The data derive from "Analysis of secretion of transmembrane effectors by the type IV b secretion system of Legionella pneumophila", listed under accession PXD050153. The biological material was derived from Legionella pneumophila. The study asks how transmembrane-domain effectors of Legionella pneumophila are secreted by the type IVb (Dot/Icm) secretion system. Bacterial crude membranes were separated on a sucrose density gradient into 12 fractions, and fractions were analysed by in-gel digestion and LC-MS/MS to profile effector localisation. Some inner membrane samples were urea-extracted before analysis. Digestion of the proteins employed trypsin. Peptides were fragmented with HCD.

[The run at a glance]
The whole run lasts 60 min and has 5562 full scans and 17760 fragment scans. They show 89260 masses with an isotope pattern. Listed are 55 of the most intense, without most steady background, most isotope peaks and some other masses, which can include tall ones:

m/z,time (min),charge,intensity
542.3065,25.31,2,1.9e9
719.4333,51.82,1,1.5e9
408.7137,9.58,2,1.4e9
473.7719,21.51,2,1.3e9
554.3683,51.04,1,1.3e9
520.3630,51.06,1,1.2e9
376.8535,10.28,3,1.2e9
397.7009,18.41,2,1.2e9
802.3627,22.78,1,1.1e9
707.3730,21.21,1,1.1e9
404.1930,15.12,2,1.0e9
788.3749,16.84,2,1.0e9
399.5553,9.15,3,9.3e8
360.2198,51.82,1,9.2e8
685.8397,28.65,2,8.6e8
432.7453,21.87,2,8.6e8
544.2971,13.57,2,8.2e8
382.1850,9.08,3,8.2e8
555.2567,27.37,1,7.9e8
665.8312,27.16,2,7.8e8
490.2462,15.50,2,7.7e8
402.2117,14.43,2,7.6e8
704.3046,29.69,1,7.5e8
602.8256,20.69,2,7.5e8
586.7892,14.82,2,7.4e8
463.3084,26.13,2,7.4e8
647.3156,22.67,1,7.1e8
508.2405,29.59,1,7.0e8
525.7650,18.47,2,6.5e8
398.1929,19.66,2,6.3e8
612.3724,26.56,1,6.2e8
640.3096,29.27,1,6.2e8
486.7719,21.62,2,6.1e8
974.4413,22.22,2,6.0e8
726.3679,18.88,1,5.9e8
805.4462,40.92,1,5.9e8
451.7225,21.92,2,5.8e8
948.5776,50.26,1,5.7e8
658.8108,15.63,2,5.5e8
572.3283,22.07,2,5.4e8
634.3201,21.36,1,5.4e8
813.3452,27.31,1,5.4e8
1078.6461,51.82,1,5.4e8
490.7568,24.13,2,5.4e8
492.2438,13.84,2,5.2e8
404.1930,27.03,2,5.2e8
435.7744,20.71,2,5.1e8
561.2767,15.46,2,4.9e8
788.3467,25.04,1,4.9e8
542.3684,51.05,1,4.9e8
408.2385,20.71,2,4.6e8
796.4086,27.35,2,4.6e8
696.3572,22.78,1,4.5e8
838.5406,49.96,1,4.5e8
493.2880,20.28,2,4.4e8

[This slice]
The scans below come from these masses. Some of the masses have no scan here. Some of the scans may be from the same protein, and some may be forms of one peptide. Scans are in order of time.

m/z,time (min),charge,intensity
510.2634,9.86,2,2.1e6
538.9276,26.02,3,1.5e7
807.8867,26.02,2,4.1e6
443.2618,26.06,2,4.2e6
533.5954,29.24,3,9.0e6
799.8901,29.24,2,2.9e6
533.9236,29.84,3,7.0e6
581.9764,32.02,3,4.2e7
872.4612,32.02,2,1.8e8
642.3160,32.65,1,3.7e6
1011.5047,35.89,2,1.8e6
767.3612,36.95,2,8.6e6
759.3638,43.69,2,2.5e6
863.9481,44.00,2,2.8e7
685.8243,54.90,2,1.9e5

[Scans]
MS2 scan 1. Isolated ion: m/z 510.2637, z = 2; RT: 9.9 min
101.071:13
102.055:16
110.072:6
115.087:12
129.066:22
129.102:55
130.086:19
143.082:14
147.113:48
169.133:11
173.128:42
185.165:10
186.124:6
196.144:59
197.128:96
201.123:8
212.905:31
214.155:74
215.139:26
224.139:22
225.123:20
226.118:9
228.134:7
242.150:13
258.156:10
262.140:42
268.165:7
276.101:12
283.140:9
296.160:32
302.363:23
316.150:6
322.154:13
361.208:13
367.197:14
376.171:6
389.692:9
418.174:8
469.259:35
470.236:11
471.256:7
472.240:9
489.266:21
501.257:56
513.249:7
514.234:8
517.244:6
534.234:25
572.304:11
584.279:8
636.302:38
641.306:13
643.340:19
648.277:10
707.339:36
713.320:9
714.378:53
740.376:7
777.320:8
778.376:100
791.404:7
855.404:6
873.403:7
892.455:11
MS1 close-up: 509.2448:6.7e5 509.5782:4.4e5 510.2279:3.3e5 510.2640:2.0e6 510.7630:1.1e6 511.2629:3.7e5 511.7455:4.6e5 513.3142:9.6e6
Top candidate: QIAAM(ox)QVDK (secure)
What each peak is: y(1) = 147.11, y(2) = 262.14, y(3) = 361.21, y(4) = 489.27, y(5) = 636.30, y(6) = 707.34, y(7) = 778.38, y(7)++ = 389.69, b(2) = 242.15, y(1)-H2O = 129.10, y(1)-NH3 = 130.09, y(4)-H2O = 471.26, y(4)-NH3 = 472.24, y(5)-CH4SO = 572.30, y(6)-CH4SO = 643.34, y(7)-CH4SO = 714.38, b(2)-H2O = 224.14, b(2)-NH3 = 225.12, b(3)-NH3 = 296.16, b(4)-NH3 = 367.20, b(5)-H2O = 513.25, b(5)-NH3 = 514.23, b(6)-H2O = 641.31, b(7)-H2O = 740.38, b(8)-H2O = 855.40, a(1) = 101.07, a(2) = 214.16, p-H2O++ = 501.26, int. AA-CO = 115.09, int. AA = 143.08, int. QV = 228.13, int. M(ox)Q = 276.10, int. AAM(ox)Q = 418.17

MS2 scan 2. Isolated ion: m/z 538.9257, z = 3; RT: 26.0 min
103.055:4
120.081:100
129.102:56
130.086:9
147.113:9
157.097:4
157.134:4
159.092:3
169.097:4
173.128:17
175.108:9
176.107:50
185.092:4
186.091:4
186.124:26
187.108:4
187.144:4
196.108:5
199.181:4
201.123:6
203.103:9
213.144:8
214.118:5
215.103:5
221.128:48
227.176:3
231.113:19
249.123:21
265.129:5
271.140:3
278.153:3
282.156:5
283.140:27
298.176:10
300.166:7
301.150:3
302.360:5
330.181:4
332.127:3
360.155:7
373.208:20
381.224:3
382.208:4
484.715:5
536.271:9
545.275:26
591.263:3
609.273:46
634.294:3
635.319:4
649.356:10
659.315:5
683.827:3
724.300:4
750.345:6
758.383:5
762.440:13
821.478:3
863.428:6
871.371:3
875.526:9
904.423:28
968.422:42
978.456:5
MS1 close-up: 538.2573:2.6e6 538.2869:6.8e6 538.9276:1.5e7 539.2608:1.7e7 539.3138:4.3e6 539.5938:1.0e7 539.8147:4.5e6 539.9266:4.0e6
Top candidate: FTVNGKPFDPSM(ox)MK (probable) / FTVNGKPFDPSMM(ox)K (outside chance)
Localization is not certain.
What each peak is, assuming the first: y(1) = 147.11, y(2) = 278.15, y(5) = 609.27, y(6) = 724.30, y(7) = 871.37, y(8) = 968.42, y(8)++ = 484.72, y(11)++ = 634.29, y(12)++ = 683.83, b(2) = 249.12, y(1)-H2O = 129.10, y(1)-NH3 = 130.09, y(5)-CH4SO = 545.28, y(5)-H2O = 591.26, y(8)-CH4SO = 904.42, b(2)-H2O = 231.11, b(3)-H2O = 330.18, a(2) = 221.13, int. PS-CO = 157.10, int. TV-CO = 173.13, int. PS = 185.09, int. GK = 186.12, int. TV = 201.12, int. VN = 214.12, int. VNG = 271.14, int. NGK = 300.17, int. PSM(ox) = 332.13, int. PFD = 360.16, imm. F = 120.08
Further peaks fit a co-eluting peptide: TTIIIYPEK, charge 2, m/z 539.31; its peaks: b(2) = 203.10, y(3) = 373.21, y(4) = 536.27, y(5) = 649.36, y(6) = 762.44, y(7) = 875.53

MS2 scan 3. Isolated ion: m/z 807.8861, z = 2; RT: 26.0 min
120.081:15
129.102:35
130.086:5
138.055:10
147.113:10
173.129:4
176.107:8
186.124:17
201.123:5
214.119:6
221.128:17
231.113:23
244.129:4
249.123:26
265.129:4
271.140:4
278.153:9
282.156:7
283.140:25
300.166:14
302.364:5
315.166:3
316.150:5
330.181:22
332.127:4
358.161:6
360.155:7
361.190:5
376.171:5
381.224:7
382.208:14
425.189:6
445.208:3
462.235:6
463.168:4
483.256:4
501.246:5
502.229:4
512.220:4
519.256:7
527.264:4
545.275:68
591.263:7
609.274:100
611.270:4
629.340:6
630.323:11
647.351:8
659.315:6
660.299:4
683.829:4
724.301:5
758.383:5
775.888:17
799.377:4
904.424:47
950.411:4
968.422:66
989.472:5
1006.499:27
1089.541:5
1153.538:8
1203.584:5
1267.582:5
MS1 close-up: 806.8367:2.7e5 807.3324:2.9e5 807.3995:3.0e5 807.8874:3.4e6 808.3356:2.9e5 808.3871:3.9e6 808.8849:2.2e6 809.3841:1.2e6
Same neutral mass as scan 2, at another charge and at about the same time. Recurring here: scan 2's b(2), y(1), y(2), y(5), y(6), y(8) and y(12)++.
Top candidate: FTVNGKPFDPSM(ox)MK (probable) / FTVNGKPFDPSMM(ox)K (outside chance)
Localization is not certain.
What each peak is, assuming the first: y(1) = 147.11, y(2) = 278.15, y(3) = 425.19, y(4) = 512.22, y(5) = 609.27, y(6) = 724.30, y(8) = 968.42, y(10) = 1153.54, y(11) = 1267.58, y(12)++ = 683.83, b(2) = 249.12, b(4) = 462.24, b(5) = 519.26, b(6) = 647.35, b(9) = 1006.50, y(1)-H2O = 129.10, y(1)-NH3 = 130.09, y(3)-CH4SO = 361.19, y(5)-CH4SO = 545.28, y(5)-H2O = 591.26, y(6)-CH4SO = 660.30, y(8)-CH4SO = 904.42, y(8)-H2O = 950.41, y(10)-CH4SO = 1089.54, y(11)-CH4SO = 1203.58, b(2)-H2O = 231.11, b(3)-H2O = 330.18, b(4)-NH3 = 445.21, b(5)-H2O = 501.25, b(5)-NH3 = 502.23, b(6)-H2O = 629.34, b(6)-NH3 = 630.32, b(9)-NH3 = 989.47, a(2) = 221.13, p-CH4SO++ = 775.89, p-NH3++ = 799.38, int. TV-CO = 173.13, int. GK = 186.12, int. TV = 201.12, int. VN = 214.12, int. VNG = 271.14, int. NGK = 300.17, int. TVN = 315.17, int. PSM(ox) = 332.13, int. PFD = 360.16, int. PSM(ox)M = 463.17, imm. F = 120.08

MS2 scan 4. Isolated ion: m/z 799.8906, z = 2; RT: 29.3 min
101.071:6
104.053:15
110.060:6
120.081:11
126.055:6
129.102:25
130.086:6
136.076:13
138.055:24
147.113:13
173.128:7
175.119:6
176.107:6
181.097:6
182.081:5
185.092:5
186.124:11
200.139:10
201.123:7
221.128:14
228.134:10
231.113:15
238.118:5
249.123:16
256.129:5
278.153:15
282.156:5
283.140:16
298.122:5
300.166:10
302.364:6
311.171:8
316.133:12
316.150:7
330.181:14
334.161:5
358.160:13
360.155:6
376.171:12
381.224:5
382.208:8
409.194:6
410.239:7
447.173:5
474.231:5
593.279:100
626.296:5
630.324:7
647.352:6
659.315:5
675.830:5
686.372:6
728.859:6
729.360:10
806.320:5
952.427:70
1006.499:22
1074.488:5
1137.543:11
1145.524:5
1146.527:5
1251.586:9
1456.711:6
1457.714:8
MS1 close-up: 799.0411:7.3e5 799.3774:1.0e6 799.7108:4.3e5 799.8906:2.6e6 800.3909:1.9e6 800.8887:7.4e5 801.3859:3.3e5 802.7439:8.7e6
Against scan 2, the neutral mass is about 15.99 Da lighter. Shared peaks include that scan's b(2), y(1) and y(2). Shifted by that mass, divided by the ion's charge: scan 2's y(5) to 593.28, y(8) to 952.43, y(11)++ to 626.30, y(12)++ to 675.83.
Top candidate: FTVNGKPFDPSMMK (secure)
What each peak is: y(1) = 147.11, y(2) = 278.15, y(3) = 409.19, y(5) = 593.28, y(8) = 952.43, y(10) = 1137.54, y(11) = 1251.59, y(11)++ = 626.30, y(12)++ = 675.83, b(2) = 249.12, b(6) = 647.35, b(9) = 1006.50, y(1)-H2O = 129.10, y(1)-NH3 = 130.09, b(2)-H2O = 231.11, b(3)-H2O = 330.18, b(6)-NH3 = 630.32, a(2) = 221.13, int. TV-CO = 173.13, int. PS = 185.09, int. GK = 186.12, int. TV = 201.12, int. PSM-H2O = 298.12, int. NGK = 300.17, int. PSM = 316.13, int. PFD = 360.16, int. PSMM = 447.17, imm. M = 104.05, imm. F = 120.08

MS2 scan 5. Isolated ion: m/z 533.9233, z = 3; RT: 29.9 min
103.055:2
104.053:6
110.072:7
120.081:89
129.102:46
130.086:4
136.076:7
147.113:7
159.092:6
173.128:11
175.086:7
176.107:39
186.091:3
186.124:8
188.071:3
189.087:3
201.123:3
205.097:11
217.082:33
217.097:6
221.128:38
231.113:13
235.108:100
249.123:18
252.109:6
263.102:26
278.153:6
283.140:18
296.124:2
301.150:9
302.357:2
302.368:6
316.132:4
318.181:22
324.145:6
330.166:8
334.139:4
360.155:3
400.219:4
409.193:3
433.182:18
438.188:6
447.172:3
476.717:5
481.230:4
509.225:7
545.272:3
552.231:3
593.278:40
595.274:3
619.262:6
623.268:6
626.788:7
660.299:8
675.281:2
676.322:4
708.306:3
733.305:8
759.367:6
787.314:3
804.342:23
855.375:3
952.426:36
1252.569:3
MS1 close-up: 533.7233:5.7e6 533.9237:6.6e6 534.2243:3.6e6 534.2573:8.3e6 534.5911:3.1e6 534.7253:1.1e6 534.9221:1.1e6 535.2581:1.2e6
Against scan 4, this peptide measures about 0.98 Da heavier. The peaks in common include scan 4's b(2), y(1), y(2), y(3), y(5) and y(8). Moved by the same mass, divided by the ion's charge: that scan's y(11) to 1252.57, y(11)++ to 626.79, y(12)++ to 676.32.
Top candidate: FTVN(deam)GKPFDPSMMK (secure)
What each peak is: y(1) = 147.11, y(2) = 278.15, y(3) = 409.19, y(5) = 593.28, y(6) = 708.31, y(7) = 855.38, y(8) = 952.43, y(8)++ = 476.72, y(11) = 1252.57, y(11)++ = 626.79, y(12)++ = 676.32, b(2) = 249.12, y(1)-H2O = 129.10, y(1)-NH3 = 130.09, b(2)-H2O = 231.11, a(2) = 221.13, int. N(deam)GK = 301.15, int. PSM = 316.13, int. PFD = 360.16, int. VN(deam)GK = 400.22, int. PSMM = 447.17, int. PFDPSM = 675.28, imm. M = 104.05, imm. F = 120.08

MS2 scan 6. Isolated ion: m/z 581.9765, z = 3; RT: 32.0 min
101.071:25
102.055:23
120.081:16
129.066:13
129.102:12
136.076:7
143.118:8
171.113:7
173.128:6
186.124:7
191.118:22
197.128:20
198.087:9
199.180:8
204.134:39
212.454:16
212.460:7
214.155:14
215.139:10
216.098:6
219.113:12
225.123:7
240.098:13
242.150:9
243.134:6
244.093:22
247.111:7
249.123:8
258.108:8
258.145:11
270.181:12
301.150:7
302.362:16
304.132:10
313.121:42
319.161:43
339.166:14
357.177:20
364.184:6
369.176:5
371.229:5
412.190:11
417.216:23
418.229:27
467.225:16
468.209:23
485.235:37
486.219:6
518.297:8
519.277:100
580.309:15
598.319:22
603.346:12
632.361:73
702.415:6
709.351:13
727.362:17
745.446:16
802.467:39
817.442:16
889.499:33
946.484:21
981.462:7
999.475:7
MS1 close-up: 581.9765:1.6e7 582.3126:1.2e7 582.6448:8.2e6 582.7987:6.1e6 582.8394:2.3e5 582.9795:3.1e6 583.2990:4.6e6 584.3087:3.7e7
Top candidate: QINELEQSGLITVDGK (secure)
What each peak is: y(2) = 204.13, y(3) = 319.16, y(4) = 418.23, y(5) = 519.28, y(6) = 632.36, y(7) = 745.45, y(8) = 802.47, y(9) = 889.50, b(2) = 242.15, b(4) = 485.24, b(5) = 598.32, b(6) = 727.36, b(9) = 999.48, y(1)-H2O = 129.10, y(2)-H2O = 186.12, y(3)-H2O = 301.15, b(2)-NH3 = 225.12, b(3)-NH3 = 339.17, b(4)-H2O = 467.23, b(4)-NH3 = 468.21, b(5)-H2O = 580.31, b(6)-H2O = 709.35, b(9)-H2O = 981.46, a(1) = 101.07, a(2) = 214.16, int. GL-CO = 143.12, int. GL = 171.11, int. IT-H2O = 197.13, int. QS-H2O = 198.09, int. IT = 215.14, int. QS = 216.10, int. EQ-H2O = 240.10, int. EL = 243.13, int. NE = 244.09, int. EQ = 258.11, int. SGL = 258.15, int. INE = 357.18, int. SGLI = 371.23, int. NELE = 486.22, imm. E = 102.06
Further peaks fit a co-eluting peptide: AFEDVSELVR, charge 2, m/z 582.80; its peaks: b(2) = 219.11, y(5) = 603.35, y(6) = 702.42, y(7) = 817.44, y(8) = 946.48

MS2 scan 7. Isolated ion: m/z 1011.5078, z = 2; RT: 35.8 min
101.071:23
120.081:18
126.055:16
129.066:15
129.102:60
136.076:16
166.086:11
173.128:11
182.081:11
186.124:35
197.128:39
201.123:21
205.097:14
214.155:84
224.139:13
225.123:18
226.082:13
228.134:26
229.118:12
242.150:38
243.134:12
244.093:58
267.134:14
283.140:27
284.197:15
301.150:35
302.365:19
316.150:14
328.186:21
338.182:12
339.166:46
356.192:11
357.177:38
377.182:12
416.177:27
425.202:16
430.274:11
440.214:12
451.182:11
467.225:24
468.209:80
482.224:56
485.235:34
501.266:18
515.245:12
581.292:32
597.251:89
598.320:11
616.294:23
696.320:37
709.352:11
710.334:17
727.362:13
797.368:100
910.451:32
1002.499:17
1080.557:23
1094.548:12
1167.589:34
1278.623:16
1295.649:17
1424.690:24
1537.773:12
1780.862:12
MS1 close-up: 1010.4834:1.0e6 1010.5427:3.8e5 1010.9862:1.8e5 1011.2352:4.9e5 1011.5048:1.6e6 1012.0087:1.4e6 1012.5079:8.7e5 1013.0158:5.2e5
Relative to scan 6, this peptide measures about 278.09 Da heavier. The peaks in common include scan 6's b(2), b(4), b(5) and b(6). Shifted by that mass: that scan's y(2) to 482.22 (y(4) here), y(3) to 597.25 (y(5) here), y(4) to 696.32 (y(6) here), y(5) to 797.37 (y(7) here), y(6) to 910.45 (y(8) here).
Top candidate: QINELEQSGLITVDGKDY (secure)
What each peak is: y(1) = 182.08, y(3) = 425.20, y(4) = 482.22, y(5) = 597.25, y(6) = 696.32, y(7) = 797.37, y(8) = 910.45, y(10) = 1080.56, y(11) = 1167.59, y(12) = 1295.65, y(13) = 1424.69, y(14) = 1537.77, y(16) = 1780.86, b(2) = 242.15, b(3) = 356.19, b(4) = 485.24, b(5) = 598.32, b(6) = 727.36, y(12)-NH3 = 1278.62, b(2)-H2O = 224.14, b(2)-NH3 = 225.12, b(3)-H2O = 338.18, b(3)-NH3 = 339.17, b(4)-H2O = 467.23, b(4)-NH3 = 468.21, b(5)-NH3 = 581.29, b(6)-H2O = 709.35, b(6)-NH3 = 710.33, b(10)-H2O = 1094.55, a(1) = 101.07, a(2) = 214.16, p-H2O++ = 1002.50, int. TV-CO = 173.13, int. GK = 186.12, int. TV = 201.12, int. NE-H2O = 226.08, int. IN = 228.13, int. EL = 243.13, int. NE = 244.09, int. GLI = 284.20, int. DGK = 301.15, int. TVD = 316.15, int. INE = 357.18, int. DGKD = 416.18, imm. Y = 136.08

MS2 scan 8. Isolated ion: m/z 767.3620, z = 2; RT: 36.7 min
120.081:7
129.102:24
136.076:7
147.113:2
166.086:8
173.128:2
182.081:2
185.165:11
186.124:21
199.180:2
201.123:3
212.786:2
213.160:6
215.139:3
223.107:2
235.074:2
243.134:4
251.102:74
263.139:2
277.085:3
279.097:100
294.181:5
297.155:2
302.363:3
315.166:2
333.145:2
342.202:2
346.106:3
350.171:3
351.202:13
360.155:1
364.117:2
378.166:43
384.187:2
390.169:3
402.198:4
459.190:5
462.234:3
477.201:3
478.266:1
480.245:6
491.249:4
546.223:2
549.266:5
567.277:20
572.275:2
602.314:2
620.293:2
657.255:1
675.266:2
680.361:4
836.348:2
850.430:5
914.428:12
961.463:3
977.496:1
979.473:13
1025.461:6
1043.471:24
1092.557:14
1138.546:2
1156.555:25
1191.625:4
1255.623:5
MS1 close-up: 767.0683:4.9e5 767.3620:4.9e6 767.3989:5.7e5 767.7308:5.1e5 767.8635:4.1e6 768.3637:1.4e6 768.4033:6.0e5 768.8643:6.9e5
Top candidate: DYVIEM(ox)SLSEGKF (secure)
What each peak is: y(1) = 166.09, y(2) = 294.18, y(3) = 351.20, y(4) = 480.25, y(5) = 567.28, y(6) = 680.36, y(8) = 914.43, y(9) = 1043.47, y(10) = 1156.56, y(11) = 1255.62, b(2) = 279.10, b(3) = 378.17, b(4) = 491.25, b(5) = 620.29, y(4)-H2O = 462.23, y(5)-H2O = 549.27, y(8)-CH4SO = 850.43, y(9)-CH4SO = 979.47, y(9)-H2O = 1025.46, y(10)-CH4SO = 1092.56, y(10)-H2O = 1138.55, y(11)-CH4SO = 1191.63, b(3)-H2O = 360.16, b(7)-H2O = 836.35, a(2) = 251.10, a(3) = 350.17, int. SL-CO = 173.13, int. VI-CO = 185.17, int. GK = 186.12, int. SL = 201.12, int. VI = 213.16, int. IE-CO = 215.14, int. M(ox)S = 235.07, int. IE = 243.13, int. YV = 263.14, int. EM(ox) = 277.09, int. EGK-H2O = 297.16, int. EGK = 315.17, int. VIE = 342.20, int. EM(ox)S-H2O = 346.11, int. EM(ox)S = 364.12, int. IEM(ox) = 390.17, int. SEGK = 402.20, int. IEM(ox)S = 477.20, imm. F = 120.08, imm. Y = 136.08

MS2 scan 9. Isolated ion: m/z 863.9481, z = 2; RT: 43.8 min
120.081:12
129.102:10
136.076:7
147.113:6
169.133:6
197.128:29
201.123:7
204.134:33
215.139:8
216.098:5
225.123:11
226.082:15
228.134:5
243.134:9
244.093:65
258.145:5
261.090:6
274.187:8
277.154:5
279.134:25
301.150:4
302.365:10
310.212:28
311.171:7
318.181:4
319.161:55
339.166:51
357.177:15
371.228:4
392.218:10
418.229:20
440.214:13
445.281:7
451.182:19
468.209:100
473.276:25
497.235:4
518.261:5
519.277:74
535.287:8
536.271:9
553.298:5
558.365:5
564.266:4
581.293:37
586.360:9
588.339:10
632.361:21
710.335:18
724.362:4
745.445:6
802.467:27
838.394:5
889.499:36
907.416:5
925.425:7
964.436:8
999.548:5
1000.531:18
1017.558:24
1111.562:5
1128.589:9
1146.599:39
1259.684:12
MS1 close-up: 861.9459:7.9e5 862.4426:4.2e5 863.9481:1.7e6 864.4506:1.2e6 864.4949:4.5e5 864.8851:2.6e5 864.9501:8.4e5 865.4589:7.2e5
Relative to scan 6, the neutral mass is about 17.03 Da lighter. The peaks in common include that scan's y(2), y(3), y(4), y(5), y(6), y(7), y(8) and y(9). Shifted by that mass: scan 6's b(2) to 225.12, b(4) to 468.21, b(5) to 581.29, b(6) to 710.34.
Top candidate: (pyro)-QINELEQSGLITVDGK (secure)
What each peak is: y(1) = 147.11, y(2) = 204.13, y(3) = 319.16, y(4) = 418.23, y(5) = 519.28, y(6) = 632.36, y(7) = 745.45, y(8) = 802.47, y(9) = 889.50, y(10) = 1017.56, y(11) = 1146.60, y(12) = 1259.68, b(2) = 225.12, b(3) = 339.17, b(4) = 468.21, b(5) = 581.29, b(6) = 710.34, b(7) = 838.39, b(8) = 925.43, y(1)-H2O = 129.10, y(3)-H2O = 301.15, y(10)-H2O = 999.55, y(10)-NH3 = 1000.53, y(11)-H2O = 1128.59, b(4)-NH3 = 451.18, b(5)-NH3 = 564.27, b(8)-H2O = 907.42, b(9)-H2O = 964.44, a(2) = 197.13, a(3) = 311.17, a(4) = 440.21, a(5) = 553.30, int. TV = 201.12, int. IT = 215.14, int. QS = 216.10, int. NE-H2O = 226.08, int. IN = 228.13, int. EL = 243.13, int. NE = 244.09, int. SGL = 258.15, int. INE = 357.18, int. SGLI = 371.23

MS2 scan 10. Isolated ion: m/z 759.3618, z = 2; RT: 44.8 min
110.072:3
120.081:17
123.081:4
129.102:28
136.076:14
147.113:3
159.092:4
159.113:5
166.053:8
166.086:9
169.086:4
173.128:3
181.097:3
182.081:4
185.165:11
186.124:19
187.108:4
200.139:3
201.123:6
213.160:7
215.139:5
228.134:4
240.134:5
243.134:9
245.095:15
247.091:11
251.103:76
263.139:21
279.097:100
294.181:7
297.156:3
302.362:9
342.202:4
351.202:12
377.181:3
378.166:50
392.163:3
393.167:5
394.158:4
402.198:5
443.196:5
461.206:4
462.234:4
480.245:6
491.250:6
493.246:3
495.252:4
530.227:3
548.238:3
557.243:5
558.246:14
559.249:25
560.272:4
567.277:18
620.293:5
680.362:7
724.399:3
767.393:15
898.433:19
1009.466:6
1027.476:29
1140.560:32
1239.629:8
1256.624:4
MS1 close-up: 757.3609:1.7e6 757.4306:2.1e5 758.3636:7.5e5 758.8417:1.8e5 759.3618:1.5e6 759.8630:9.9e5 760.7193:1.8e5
Against scan 8, the neutral mass is about 16.00 Da lighter. Shared peaks include that scan's b(4), b(5), y(1), y(2), y(3), y(4), y(5) and y(6). Moved by the same mass: that scan's y(8) to 898.43, y(9) to 1027.48, y(10) to 1140.56, y(11) to 1239.63.
Top candidate: DYVIEMSLSEGKF (secure)
What each peak is: y(1) = 166.09, y(2) = 294.18, y(3) = 351.20, y(4) = 480.25, y(5) = 567.28, y(6) = 680.36, y(7) = 767.39, y(8) = 898.43, y(9) = 1027.48, y(10) = 1140.56, y(11) = 1239.63, b(2) = 279.10, b(3) = 378.17, b(4) = 491.25, b(5) = 620.29, y(4)-H2O = 462.23, y(9)-H2O = 1009.47, a(2) = 251.10, int. SL-CO = 173.13, int. VI-CO = 185.17, int. GK = 186.12, int. SL = 201.12, int. VI = 213.16, int. IE-CO = 215.14, int. IE = 243.13, int. YV = 263.14, int. VIE = 342.20, int. SEGK = 402.20, int. IEMS = 461.21, imm. F = 120.08, imm. Y = 136.08

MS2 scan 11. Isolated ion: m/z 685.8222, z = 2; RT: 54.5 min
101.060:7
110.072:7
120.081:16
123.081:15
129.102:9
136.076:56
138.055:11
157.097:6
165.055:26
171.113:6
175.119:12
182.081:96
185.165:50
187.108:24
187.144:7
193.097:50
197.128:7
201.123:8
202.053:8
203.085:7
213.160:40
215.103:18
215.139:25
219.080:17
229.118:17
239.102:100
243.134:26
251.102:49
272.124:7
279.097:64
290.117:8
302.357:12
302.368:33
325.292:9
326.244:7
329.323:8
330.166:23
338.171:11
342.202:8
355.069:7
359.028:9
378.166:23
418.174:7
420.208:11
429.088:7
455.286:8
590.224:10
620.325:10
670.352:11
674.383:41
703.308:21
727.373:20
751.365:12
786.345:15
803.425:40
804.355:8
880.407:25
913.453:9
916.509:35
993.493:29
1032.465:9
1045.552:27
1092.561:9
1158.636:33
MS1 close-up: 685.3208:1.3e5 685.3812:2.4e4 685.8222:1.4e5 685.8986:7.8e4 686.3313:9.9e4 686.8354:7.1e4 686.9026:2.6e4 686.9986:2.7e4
Against scan 10, this peptide measures about 147.08 Da lighter. The peaks in common include that scan's b(2) and b(3). Shifted by that mass: scan 10's y(5) to 420.21 (y(4) here), y(7) to 620.33 (y(6) here), y(8) to 751.37 (y(7) here), y(9) to 880.41 (y(8) here), y(10) to 993.49 (y(9) here).
Top candidate: DYVIEMSLSEGK (probable)
What each peak is: y(4) = 420.21, y(6) = 620.33, y(7) = 751.37, y(8) = 880.41, y(9) = 993.49, y(10) = 1092.56, b(2) = 279.10, b(3) = 378.17, y(1)-H2O = 129.10, y(2)-NH3 = 187.11, a(2) = 251.10, int. LSE = 330.17, int. VIE = 342.20, imm. Y = 136.08

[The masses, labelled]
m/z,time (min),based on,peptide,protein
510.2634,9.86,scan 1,QIAAM(ox)QVDK,DUF945 domain-containing protein (A0AAN5T1A0)
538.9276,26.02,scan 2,FTVNGKPFDPSM(ox)MK (site uncertain),DUF945 domain-containing protein (A0AAN5T1A0)
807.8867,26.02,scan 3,FTVNGKPFDPSM(ox)MK (site uncertain),DUF945 domain-containing protein (A0AAN5T1A0)
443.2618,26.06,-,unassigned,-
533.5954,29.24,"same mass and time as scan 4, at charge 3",FTVNGKPFDPSMMK,DUF945 domain-containing protein (A0AAN5T1A0)
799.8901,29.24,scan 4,FTVNGKPFDPSMMK,DUF945 domain-containing protein (A0AAN5T1A0)
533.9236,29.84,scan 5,FTVN(deam)GKPFDPSMMK,DUF945 domain-containing protein (A0AAN5T1A0)
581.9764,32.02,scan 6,QINELEQSGLITVDGK,DUF945 domain-containing protein (A0AAN5T1A0)
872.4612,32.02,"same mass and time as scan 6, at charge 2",QINELEQSGLITVDGK,DUF945 domain-containing protein (A0AAN5T1A0)
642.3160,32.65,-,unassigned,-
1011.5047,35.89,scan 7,QINELEQSGLITVDGKDY,DUF945 domain-containing protein (A0AAN5T1A0)
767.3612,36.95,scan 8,DYVIEM(ox)SLSEGKF,DUF945 domain-containing protein (A0AAN5T1A0)
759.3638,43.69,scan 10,DYVIEMSLSEGKF,DUF945 domain-containing protein (A0AAN5T1A0)
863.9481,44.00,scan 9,(pyro)-QINELEQSGLITVDGK,DUF945 domain-containing protein (A0AAN5T1A0)
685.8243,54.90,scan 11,DYVIEMSLSEGK,DUF945 domain-containing protein (A0AAN5T1A0)

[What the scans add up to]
- Scans 1, 2, 3, 4, 5, 6, 7, 8, 9, 10 and 11: 6 peptides of DUF945 domain-containing protein (JBJ86_08235, A0AAN5T1A0). These scans cover residues 442-492 of its 494 residues.